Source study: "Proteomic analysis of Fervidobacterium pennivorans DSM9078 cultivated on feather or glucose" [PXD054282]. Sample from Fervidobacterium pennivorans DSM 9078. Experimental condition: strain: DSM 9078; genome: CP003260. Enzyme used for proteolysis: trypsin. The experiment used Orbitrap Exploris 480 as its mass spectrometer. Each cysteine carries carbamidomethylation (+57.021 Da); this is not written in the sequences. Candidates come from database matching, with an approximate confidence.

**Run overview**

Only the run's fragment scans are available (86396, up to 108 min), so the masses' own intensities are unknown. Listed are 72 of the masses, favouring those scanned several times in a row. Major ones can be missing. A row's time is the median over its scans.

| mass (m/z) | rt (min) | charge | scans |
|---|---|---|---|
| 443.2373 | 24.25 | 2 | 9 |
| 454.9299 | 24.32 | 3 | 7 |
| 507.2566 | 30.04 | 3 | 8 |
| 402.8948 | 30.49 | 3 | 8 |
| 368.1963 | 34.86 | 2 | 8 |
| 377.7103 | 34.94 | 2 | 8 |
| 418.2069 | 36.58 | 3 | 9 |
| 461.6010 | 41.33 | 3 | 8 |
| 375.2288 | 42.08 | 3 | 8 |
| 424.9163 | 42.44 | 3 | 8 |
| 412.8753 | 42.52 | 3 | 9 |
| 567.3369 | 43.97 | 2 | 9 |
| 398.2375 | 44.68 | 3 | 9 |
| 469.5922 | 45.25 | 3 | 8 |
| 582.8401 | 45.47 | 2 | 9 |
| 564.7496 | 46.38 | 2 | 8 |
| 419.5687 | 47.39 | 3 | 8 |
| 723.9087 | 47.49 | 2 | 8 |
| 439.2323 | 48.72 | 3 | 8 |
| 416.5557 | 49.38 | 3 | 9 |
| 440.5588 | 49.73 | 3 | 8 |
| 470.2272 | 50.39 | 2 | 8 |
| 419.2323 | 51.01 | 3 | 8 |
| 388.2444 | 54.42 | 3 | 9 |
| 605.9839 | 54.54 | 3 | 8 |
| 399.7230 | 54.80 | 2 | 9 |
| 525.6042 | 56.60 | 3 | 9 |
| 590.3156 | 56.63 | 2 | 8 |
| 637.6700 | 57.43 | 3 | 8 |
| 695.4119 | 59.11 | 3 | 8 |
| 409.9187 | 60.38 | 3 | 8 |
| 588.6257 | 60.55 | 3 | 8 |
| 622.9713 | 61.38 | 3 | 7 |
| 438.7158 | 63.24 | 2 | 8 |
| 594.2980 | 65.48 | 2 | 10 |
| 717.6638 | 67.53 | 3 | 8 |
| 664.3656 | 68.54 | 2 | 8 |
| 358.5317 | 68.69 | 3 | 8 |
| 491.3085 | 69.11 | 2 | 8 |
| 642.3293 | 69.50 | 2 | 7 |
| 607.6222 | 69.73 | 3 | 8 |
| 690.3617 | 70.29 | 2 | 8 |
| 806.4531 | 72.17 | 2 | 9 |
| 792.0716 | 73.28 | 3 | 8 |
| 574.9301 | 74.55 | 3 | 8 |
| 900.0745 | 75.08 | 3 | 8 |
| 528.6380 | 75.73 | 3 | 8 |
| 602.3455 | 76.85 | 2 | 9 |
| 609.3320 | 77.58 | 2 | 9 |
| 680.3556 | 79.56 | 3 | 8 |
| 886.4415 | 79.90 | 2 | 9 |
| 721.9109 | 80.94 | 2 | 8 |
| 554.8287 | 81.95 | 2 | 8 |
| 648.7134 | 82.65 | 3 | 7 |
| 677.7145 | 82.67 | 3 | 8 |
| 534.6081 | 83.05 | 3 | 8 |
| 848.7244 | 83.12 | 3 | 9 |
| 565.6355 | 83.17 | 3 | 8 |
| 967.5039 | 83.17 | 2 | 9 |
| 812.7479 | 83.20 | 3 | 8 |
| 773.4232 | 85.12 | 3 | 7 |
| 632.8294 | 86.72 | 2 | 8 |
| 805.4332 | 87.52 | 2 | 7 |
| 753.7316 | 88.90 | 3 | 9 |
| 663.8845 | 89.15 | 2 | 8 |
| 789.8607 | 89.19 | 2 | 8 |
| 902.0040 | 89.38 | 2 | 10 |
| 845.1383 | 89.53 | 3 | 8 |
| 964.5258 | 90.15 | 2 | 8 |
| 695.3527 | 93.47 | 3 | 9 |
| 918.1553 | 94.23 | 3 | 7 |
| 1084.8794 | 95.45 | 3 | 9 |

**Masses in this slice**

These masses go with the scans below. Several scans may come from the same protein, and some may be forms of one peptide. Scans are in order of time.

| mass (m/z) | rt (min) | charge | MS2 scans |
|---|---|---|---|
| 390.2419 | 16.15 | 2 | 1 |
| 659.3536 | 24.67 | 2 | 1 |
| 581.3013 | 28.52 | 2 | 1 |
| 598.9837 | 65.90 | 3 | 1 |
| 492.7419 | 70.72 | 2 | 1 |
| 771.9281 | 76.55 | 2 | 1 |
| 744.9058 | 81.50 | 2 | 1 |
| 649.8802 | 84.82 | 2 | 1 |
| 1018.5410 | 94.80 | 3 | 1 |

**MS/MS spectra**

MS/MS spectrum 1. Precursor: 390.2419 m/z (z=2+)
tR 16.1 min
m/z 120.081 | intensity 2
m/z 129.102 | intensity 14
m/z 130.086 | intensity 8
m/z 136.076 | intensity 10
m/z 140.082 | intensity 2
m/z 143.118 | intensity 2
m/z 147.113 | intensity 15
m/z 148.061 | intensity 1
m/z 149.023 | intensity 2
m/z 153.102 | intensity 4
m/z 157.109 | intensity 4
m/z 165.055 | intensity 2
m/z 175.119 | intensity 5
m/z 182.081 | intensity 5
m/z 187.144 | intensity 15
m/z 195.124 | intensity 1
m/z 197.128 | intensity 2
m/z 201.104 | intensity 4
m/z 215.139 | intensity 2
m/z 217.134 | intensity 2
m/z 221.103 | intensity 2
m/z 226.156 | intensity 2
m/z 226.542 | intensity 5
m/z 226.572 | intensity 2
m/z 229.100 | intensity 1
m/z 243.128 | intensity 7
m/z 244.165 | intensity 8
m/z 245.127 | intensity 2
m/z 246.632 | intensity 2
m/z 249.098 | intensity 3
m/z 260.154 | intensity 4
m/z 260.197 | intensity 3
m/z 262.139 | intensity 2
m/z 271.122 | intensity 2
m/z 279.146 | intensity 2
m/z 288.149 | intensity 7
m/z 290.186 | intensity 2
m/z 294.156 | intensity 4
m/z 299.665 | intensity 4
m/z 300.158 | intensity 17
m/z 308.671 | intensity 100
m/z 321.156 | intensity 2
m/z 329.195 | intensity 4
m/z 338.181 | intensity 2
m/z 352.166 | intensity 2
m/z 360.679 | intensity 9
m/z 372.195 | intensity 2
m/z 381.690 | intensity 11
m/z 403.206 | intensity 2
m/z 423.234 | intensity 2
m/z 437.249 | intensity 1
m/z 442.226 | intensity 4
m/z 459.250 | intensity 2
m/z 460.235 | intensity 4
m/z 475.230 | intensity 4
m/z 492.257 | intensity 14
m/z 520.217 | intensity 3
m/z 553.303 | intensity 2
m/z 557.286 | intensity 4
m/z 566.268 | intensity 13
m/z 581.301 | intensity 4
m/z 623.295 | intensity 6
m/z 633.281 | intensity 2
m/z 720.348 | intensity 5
Peak annotations:
mz,ion
147.113,y_1
244.165,y_2
290.186,y_5²⁺
338.181,b_3
437.249,b_4
129.102,y_1-H2O
130.086,y_1-NH3
226.156,y_2-H2O
Sequences that fit:
1. LSHVVPK - 75%
2. anything else - 25%
Protein: ATPase family protein associated with various cellular activities (AAA) (Ferpe_1504, H9UDI0), if the peptide is right

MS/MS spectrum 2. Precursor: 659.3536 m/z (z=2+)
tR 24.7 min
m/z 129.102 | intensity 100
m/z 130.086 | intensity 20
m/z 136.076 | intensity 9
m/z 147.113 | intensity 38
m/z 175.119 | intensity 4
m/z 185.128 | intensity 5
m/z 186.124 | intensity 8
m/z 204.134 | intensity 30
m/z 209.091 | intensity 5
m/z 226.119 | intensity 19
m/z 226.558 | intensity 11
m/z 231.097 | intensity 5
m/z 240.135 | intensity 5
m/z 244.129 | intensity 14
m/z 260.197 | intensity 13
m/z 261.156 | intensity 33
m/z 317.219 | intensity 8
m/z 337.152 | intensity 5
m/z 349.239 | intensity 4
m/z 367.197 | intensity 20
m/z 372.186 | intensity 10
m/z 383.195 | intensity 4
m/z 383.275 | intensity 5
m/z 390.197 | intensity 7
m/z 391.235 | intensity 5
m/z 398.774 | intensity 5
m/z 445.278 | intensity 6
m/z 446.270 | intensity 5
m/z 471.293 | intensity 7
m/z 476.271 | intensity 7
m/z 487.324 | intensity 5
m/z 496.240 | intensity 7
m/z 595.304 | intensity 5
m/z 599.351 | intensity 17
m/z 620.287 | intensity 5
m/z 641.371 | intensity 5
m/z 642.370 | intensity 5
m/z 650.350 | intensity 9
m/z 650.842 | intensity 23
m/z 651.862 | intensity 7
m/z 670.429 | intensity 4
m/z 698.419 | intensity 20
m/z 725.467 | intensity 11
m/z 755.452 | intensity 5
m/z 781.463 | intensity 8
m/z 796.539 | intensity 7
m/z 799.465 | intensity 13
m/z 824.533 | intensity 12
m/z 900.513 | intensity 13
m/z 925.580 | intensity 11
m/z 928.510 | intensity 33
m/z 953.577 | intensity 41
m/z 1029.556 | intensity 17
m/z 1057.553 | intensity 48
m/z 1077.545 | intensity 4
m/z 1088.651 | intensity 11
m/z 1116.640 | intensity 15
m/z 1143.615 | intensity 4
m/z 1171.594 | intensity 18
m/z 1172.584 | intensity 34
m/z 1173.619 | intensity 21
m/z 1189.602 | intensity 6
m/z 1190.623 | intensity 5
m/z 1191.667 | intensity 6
Peak annotations:
mz,ion
147.113,y_1
261.156,y_2
390.197,y_3
620.287,y_5
383.275,b_3
599.351,b_5
698.419,b_6
799.465,b_7
928.510,b_8
1057.553,b_9
1171.594,b_10
129.102,y_1-H2O
130.086,y_1-NH3
244.129,y_2-NH3
372.186,y_3-H2O
781.463,b_7-H2O
391.235,b_7-H2O²⁺
670.429,a_6
900.513,a_8
1029.556,a_9
650.350,parent-H2O²⁺
650.842,parent-NH3²⁺
Sequences that fit:
1. RLISEVTEENK - 99%
Protein: ATPase family protein associated with various cellular activities (AAA) (Ferpe_1504, H9UDI0)

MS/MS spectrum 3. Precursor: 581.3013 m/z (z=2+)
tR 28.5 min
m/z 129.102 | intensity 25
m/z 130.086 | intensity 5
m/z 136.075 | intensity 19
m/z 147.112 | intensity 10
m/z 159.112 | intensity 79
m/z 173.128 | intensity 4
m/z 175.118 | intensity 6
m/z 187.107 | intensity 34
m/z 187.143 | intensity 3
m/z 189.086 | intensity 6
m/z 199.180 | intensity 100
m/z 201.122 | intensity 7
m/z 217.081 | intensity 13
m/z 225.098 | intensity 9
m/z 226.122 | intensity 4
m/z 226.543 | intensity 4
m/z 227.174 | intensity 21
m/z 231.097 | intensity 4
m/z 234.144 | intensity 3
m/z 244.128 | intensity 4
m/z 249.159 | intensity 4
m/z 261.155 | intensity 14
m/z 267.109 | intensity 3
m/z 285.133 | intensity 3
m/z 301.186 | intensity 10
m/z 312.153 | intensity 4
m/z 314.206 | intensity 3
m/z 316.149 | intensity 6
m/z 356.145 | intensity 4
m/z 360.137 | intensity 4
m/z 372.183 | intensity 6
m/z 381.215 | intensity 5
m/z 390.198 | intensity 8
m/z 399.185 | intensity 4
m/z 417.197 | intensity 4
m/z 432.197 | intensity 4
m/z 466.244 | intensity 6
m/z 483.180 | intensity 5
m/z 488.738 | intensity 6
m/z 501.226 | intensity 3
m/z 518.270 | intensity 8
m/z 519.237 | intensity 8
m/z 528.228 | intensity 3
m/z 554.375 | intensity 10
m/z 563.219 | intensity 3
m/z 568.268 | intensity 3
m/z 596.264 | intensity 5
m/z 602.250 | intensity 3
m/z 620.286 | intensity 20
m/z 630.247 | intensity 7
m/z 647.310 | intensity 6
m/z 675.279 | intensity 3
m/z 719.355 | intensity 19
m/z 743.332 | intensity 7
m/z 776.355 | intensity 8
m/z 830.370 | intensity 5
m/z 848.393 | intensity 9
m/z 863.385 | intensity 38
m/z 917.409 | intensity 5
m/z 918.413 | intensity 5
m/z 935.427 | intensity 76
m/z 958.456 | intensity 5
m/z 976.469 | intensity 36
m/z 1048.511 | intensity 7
Compared with scan 2, this peptide measures about 156.10 Da lighter. The peaks in common include that scan's y_1, y_2, y_3 and y_5. Shifted by that mass: that scan's b_3 to 227.174 (b_2 here).
Peak annotations:
mz,ion
147.112,y_1
261.155,y_2
390.198,y_3
519.237,y_4
620.286,y_5
719.355,y_6
848.393,y_7
935.427,y_8
1048.511,y_9
227.174,b_2
314.206,b_3
129.102,y_1-H2O
130.086,y_1-NH3
244.128,y_2-NH3
372.183,y_3-H2O
501.226,y_4-H2O
917.409,y_8-H2O
199.180,a_2
173.128,int IS-CO
189.086,int SE-CO
201.122,int IS
217.081,int SE
231.097,int TE
316.149,int SEV
360.137,int TEE
417.197,int SEVT
918.413,y_8-H2O isotope
Sequences that fit:
1. LISEVTEENK - 99%
Protein: ATPase family protein associated with various cellular activities (AAA) (Ferpe_1504, H9UDI0)

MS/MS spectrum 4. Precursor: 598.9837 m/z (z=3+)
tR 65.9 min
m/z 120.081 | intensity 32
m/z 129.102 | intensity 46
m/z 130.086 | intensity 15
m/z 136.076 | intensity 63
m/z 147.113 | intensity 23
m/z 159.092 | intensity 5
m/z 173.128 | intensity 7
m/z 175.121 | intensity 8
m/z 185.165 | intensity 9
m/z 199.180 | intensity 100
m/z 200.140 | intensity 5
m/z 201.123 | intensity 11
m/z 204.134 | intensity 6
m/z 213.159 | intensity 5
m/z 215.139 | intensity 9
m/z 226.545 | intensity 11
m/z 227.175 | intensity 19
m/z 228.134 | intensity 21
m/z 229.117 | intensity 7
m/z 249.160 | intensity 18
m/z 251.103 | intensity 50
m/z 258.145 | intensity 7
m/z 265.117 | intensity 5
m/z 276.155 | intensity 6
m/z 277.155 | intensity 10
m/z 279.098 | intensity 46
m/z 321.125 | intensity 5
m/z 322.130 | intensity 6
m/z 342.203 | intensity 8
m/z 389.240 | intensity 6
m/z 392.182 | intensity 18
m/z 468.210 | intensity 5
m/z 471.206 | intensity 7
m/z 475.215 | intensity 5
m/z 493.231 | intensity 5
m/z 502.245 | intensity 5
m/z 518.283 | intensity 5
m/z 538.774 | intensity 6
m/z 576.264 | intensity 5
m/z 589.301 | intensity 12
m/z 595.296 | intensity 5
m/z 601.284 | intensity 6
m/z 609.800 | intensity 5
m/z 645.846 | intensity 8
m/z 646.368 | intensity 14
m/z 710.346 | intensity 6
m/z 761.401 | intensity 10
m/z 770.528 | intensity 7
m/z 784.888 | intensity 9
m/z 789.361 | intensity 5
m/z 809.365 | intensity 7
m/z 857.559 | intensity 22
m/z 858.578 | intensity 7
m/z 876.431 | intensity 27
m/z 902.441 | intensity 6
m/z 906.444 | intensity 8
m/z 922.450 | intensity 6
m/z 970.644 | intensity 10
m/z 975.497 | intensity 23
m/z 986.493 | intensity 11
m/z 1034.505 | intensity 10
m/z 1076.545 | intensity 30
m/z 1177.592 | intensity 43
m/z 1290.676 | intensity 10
Peak annotations:
mz,ion
147.113,y_1
276.155,y_2
389.240,y_3
518.283,y_4
761.401,y_6
876.431,y_7
975.497,y_8
1076.545,y_9
538.774,y_9²⁺
1177.592,y_10
589.301,y_10²⁺
1290.676,y_11
645.846,y_11²⁺
784.888,y_13²⁺
227.175,b_2
342.203,b_3
129.102,y_1-H2O
130.086,y_1-NH3
258.145,y_2-H2O
199.180,a_2
173.128,int TV-CO
201.123,int TV
215.139,int LT
229.117,int ID
249.160,int YL-CO
251.103,int DY-CO
277.155,int YL
279.098,int DY
392.182,int IDY
493.231,int DYLT
136.076,immonium Y
Sequences that fit:
1. LIDYLTTVDDKELEK - 99%
Protein: ATPase family protein associated with various cellular activities (AAA) (Ferpe_1504, H9UDI0)

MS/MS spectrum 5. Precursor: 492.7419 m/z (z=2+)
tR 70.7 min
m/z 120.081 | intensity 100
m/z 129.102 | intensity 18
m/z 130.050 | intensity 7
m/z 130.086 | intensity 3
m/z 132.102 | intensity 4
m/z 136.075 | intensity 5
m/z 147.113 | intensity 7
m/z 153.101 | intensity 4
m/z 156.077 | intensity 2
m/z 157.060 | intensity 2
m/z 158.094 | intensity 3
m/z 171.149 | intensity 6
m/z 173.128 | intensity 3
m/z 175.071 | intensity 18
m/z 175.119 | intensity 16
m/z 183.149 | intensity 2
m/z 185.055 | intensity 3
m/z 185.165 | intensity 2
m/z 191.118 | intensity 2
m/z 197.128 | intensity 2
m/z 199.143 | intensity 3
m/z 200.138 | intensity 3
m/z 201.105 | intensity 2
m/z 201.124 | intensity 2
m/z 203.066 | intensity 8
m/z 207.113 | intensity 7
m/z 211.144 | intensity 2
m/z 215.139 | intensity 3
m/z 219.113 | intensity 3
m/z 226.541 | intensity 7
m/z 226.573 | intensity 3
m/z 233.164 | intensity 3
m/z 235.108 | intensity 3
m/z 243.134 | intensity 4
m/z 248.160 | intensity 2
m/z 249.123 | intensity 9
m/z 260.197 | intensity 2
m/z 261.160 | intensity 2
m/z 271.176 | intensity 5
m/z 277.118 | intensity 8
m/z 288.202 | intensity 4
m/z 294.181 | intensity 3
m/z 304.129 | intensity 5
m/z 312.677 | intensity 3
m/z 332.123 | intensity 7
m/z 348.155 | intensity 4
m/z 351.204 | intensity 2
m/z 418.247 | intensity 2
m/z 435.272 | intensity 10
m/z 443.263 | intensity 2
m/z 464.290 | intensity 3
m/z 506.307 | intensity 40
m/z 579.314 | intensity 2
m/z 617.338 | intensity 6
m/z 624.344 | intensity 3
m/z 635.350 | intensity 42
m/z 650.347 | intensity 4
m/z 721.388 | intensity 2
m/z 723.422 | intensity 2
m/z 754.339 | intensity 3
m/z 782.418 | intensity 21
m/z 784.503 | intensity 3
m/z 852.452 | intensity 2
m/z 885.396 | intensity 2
Peak annotations:
mz,ion
175.119,y_1
288.202,y_2
435.272,y_3
506.307,y_4
635.350,y_5
782.418,y_6
203.066,b_2
158.094,y_1-NH3
271.176,y_2-NH3
418.247,y_3-NH3
617.338,y_5-H2O
185.055,b_2-H2O
332.123,b_3-H2O
175.071,a_2
191.118,int AF-CO
207.113,int SF-CO
219.113,int AF
233.164,int FI-CO
235.108,int SF
249.123,int FE-CO
261.160,int FI
277.118,int FE
348.155,int FEA
120.081,immonium F
Sequences that fit:
1. DSFEAFIR - 99%
Protein: ATPase family protein associated with various cellular activities (AAA) (Ferpe_1504, H9UDI0)

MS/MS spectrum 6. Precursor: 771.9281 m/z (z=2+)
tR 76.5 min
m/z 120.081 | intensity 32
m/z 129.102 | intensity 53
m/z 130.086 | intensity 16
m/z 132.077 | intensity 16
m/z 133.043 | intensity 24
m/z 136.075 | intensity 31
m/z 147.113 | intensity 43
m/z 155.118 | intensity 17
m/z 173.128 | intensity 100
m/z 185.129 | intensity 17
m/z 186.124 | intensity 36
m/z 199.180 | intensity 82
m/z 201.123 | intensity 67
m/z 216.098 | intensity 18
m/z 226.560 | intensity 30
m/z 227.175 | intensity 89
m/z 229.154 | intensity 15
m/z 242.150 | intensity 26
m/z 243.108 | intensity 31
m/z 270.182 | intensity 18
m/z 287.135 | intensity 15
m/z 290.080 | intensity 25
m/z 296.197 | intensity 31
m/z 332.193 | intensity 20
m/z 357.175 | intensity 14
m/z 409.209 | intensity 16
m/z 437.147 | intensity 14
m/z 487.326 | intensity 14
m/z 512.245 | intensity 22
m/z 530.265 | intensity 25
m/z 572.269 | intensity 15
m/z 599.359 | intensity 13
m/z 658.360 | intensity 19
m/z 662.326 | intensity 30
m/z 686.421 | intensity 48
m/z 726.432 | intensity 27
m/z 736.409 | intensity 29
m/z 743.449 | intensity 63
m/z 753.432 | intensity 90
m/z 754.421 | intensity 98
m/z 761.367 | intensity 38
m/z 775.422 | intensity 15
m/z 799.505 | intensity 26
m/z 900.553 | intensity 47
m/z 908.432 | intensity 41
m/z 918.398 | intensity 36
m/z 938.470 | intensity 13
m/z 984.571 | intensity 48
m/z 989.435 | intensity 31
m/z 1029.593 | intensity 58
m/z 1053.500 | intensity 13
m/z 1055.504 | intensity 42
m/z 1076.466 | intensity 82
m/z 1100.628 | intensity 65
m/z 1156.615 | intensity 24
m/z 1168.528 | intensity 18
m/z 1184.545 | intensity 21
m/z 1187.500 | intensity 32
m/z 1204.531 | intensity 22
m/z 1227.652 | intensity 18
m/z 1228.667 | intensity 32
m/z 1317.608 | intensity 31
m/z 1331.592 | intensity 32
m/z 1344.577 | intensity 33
Peak annotations:
mz,ion
147.113,y_1
487.326,y_4
686.421,y_6
799.505,y_7
900.553,y_8
1029.593,y_9
1100.628,y_10
1228.667,y_11
201.123,b_2
129.102,y_1-H2O
130.086,y_1-NH3
173.128,a_2
Sequences that fit:
1. LSNQAETIAQNLLK - 99%
Protein: ATPase family protein associated with various cellular activities (AAA) (Ferpe_1504, H9UDI0)
Probable co-eluting peptide: TVCEFFGLEDAEK (2+, m/z 772.85): y_7 761.367, y_8 908.432, y_9 1055.504, y_10 1184.545, y_11 1344.577

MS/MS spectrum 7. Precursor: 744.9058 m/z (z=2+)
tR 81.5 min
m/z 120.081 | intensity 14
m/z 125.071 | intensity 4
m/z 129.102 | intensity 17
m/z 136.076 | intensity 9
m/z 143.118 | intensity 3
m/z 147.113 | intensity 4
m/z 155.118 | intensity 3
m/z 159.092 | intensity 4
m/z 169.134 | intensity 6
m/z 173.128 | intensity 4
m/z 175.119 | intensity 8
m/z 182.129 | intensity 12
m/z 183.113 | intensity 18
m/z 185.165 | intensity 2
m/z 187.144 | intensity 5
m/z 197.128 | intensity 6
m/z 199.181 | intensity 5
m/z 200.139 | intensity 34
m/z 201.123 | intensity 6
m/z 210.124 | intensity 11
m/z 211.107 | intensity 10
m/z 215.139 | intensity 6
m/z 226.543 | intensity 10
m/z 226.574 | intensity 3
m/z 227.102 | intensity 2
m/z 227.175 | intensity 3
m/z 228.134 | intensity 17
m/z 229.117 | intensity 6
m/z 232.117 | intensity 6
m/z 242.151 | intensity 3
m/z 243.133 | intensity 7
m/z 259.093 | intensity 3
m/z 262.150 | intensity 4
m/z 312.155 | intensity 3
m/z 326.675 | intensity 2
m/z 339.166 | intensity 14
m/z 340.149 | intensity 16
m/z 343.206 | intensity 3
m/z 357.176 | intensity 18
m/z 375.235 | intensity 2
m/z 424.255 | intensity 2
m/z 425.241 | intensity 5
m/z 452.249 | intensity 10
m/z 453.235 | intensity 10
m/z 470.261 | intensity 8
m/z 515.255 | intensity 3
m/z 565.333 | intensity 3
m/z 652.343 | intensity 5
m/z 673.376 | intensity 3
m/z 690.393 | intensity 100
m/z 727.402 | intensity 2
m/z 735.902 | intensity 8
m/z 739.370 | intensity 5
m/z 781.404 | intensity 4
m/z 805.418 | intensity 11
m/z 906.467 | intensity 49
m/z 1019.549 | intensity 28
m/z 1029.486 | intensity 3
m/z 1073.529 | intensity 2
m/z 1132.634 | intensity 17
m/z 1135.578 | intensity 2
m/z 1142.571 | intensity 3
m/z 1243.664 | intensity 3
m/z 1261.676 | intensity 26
Peak annotations:
mz,ion
175.119,y_1
262.150,y_2
375.235,y_3
690.393,y_6
805.418,y_7
906.467,y_8
1019.549,y_9
1132.634,y_10
1261.676,y_11
228.134,b_2
357.176,b_3
470.261,b_4
1243.664,y_11-H2O
210.124,b_2-H2O
211.107,b_2-NH3
339.166,b_3-H2O
340.149,b_3-NH3
452.249,b_4-H2O
453.235,b_4-NH3
565.333,b_5-H2O
781.404,b_7-H2O
200.139,a_2
735.902,parent-H2O²⁺
173.128,int LS-CO
183.113,int LS-H2O
187.144,int IT-CO
197.128,int IT-H2O
199.181,int LI-CO
201.123,int LS
215.139,int IT
227.175,int LI
229.117,int VE
243.133,int EL
120.081,immonium F
Sequences that fit:
1. QVELITDPAFLSR - 99%
Protein: ATPase family protein associated with various cellular activities (AAA) (Ferpe_1504, H9UDI0)

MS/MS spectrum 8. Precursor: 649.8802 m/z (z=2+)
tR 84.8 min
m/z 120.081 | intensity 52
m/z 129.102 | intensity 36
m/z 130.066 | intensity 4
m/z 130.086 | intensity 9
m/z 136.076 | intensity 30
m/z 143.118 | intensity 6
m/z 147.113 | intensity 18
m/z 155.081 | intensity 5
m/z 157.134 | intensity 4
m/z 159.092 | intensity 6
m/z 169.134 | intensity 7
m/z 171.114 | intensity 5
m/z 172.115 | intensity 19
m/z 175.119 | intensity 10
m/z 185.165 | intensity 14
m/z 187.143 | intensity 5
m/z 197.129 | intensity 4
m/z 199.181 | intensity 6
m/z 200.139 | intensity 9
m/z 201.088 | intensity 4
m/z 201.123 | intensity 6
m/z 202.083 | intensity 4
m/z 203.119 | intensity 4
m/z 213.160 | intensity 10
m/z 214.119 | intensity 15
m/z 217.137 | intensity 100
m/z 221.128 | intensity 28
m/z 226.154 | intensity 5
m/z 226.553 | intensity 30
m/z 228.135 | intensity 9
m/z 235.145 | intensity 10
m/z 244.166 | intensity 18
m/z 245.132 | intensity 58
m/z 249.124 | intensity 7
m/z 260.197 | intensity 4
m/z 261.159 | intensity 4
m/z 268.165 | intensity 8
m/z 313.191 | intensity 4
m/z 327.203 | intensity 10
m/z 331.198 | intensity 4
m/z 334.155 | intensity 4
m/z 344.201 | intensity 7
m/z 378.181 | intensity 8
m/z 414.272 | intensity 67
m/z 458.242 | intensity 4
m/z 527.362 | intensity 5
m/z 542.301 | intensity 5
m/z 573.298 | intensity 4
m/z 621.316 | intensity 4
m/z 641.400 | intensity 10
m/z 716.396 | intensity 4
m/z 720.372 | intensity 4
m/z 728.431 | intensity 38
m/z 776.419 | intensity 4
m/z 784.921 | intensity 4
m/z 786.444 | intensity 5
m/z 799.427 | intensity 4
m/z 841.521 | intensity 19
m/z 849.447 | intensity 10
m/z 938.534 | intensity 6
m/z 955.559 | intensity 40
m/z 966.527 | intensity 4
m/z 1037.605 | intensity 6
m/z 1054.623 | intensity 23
Peak annotations:
mz,ion
147.113,y_1
260.197,y_2
414.272,y_4
527.362,y_5
641.400,y_6
728.431,y_7
841.521,y_8
955.559,y_9
1054.623,y_10
245.132,b_2
344.201,b_3
458.242,b_4
129.102,y_1-H2O
130.086,y_1-NH3
938.534,y_9-NH3
1037.605,y_10-NH3
217.137,a_2
143.118,int GL-CO
155.081,int PG
171.114,int GL
185.165,int LV-CO
200.139,int NL-CO
201.123,int LS
202.083,int SN
213.160,int LV
214.119,int VN
228.135,int NL
268.165,int LPG
327.203,int LVN
Sequences that fit:
1. MLVNLSNLPGLK - 99%
Protein: ATPase family protein associated with various cellular activities (AAA) (Ferpe_1504, H9UDI0)

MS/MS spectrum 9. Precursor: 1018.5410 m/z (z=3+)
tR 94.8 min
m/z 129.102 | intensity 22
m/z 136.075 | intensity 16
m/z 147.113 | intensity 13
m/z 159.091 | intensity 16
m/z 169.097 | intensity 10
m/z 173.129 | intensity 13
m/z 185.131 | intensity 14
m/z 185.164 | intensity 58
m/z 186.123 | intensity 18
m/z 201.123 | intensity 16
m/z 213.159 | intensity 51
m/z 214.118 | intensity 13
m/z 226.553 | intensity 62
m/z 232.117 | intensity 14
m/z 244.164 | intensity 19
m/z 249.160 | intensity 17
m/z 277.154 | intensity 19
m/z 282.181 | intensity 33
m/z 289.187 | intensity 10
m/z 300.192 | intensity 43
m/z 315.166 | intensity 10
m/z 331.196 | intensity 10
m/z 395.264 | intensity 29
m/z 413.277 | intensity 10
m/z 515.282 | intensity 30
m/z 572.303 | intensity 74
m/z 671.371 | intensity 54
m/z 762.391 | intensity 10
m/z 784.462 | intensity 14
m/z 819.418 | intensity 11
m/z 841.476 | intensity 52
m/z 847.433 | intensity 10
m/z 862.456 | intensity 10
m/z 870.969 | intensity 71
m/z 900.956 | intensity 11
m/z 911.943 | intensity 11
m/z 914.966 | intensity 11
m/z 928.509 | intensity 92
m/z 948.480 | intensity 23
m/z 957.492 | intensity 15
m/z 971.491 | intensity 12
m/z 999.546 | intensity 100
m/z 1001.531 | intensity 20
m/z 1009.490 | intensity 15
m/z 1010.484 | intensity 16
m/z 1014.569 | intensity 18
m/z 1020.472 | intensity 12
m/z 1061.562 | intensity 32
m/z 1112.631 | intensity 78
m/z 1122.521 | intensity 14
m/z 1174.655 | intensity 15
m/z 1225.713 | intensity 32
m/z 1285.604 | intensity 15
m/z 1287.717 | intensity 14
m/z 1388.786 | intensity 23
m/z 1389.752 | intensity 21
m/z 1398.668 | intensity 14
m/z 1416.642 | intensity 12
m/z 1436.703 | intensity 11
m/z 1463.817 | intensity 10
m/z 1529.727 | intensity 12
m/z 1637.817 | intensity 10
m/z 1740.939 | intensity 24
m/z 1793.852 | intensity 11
Peak annotations:
mz,ion
147.113,y_1
289.187,y_3
515.282,y_5
572.303,y_6
671.371,y_7
784.462,y_8
841.476,y_9
928.509,y_10
999.546,y_11
1112.631,y_12
1225.713,y_13
1388.786,y_14
213.159,b_2
300.192,b_3
413.277,b_4
971.491,b_16²⁺
129.102,y_1-H2O
201.123,y_2-NH3
282.181,b_3-H2O
395.264,b_4-H2O
185.164,a_2
249.160,int YL-CO
277.154,int YL
136.075,immonium Y
Sequences that fit:
1. VLSLMSEEDKKEYLYILASGIVGPEAAK - 99%
Protein: ATPase family protein associated with various cellular activities (AAA) (Ferpe_1504, H9UDI0)

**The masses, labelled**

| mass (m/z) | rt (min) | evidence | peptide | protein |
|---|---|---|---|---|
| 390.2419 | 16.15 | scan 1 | LSHVVPK (uncertain) | ATPase family protein associated with various cellular activities (AAA) (H9UDI0), if the peptide is right |
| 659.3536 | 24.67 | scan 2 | RLISEVTEENK | ATPase family protein associated with various cellular activities (AAA) (H9UDI0) |
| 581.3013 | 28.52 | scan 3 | LISEVTEENK | ATPase family protein associated with various cellular activities (AAA) (H9UDI0) |
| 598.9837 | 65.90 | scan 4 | LIDYLTTVDDKELEK | ATPase family protein associated with various cellular activities (AAA) (H9UDI0) |
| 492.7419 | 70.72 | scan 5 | DSFEAFIR | ATPase family protein associated with various cellular activities (AAA) (H9UDI0) |
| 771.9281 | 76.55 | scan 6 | LSNQAETIAQNLLK | ATPase family protein associated with various cellular activities (AAA) (H9UDI0) |
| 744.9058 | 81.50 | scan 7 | QVELITDPAFLSR | ATPase family protein associated with various cellular activities (AAA) (H9UDI0) |
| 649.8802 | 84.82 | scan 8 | MLVNLSNLPGLK | ATPase family protein associated with various cellular activities (AAA) (H9UDI0) |
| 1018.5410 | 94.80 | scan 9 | VLSLMSEEDKKEYLYILASGIVGPEAAK | ATPase family protein associated with various cellular activities (AAA) (H9UDI0) |

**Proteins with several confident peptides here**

- Scans 2, 3, 4, 5, 6, 7, 8 and 9: 8 peptides of ATPase family protein associated with various cellular activities (AAA) (Ferpe_1504, H9UDI0). These scans cover residues 135-147, 209-236, 275-303, 311-330 and 340-350 of its 350 residues. Scan 1 may belong here too.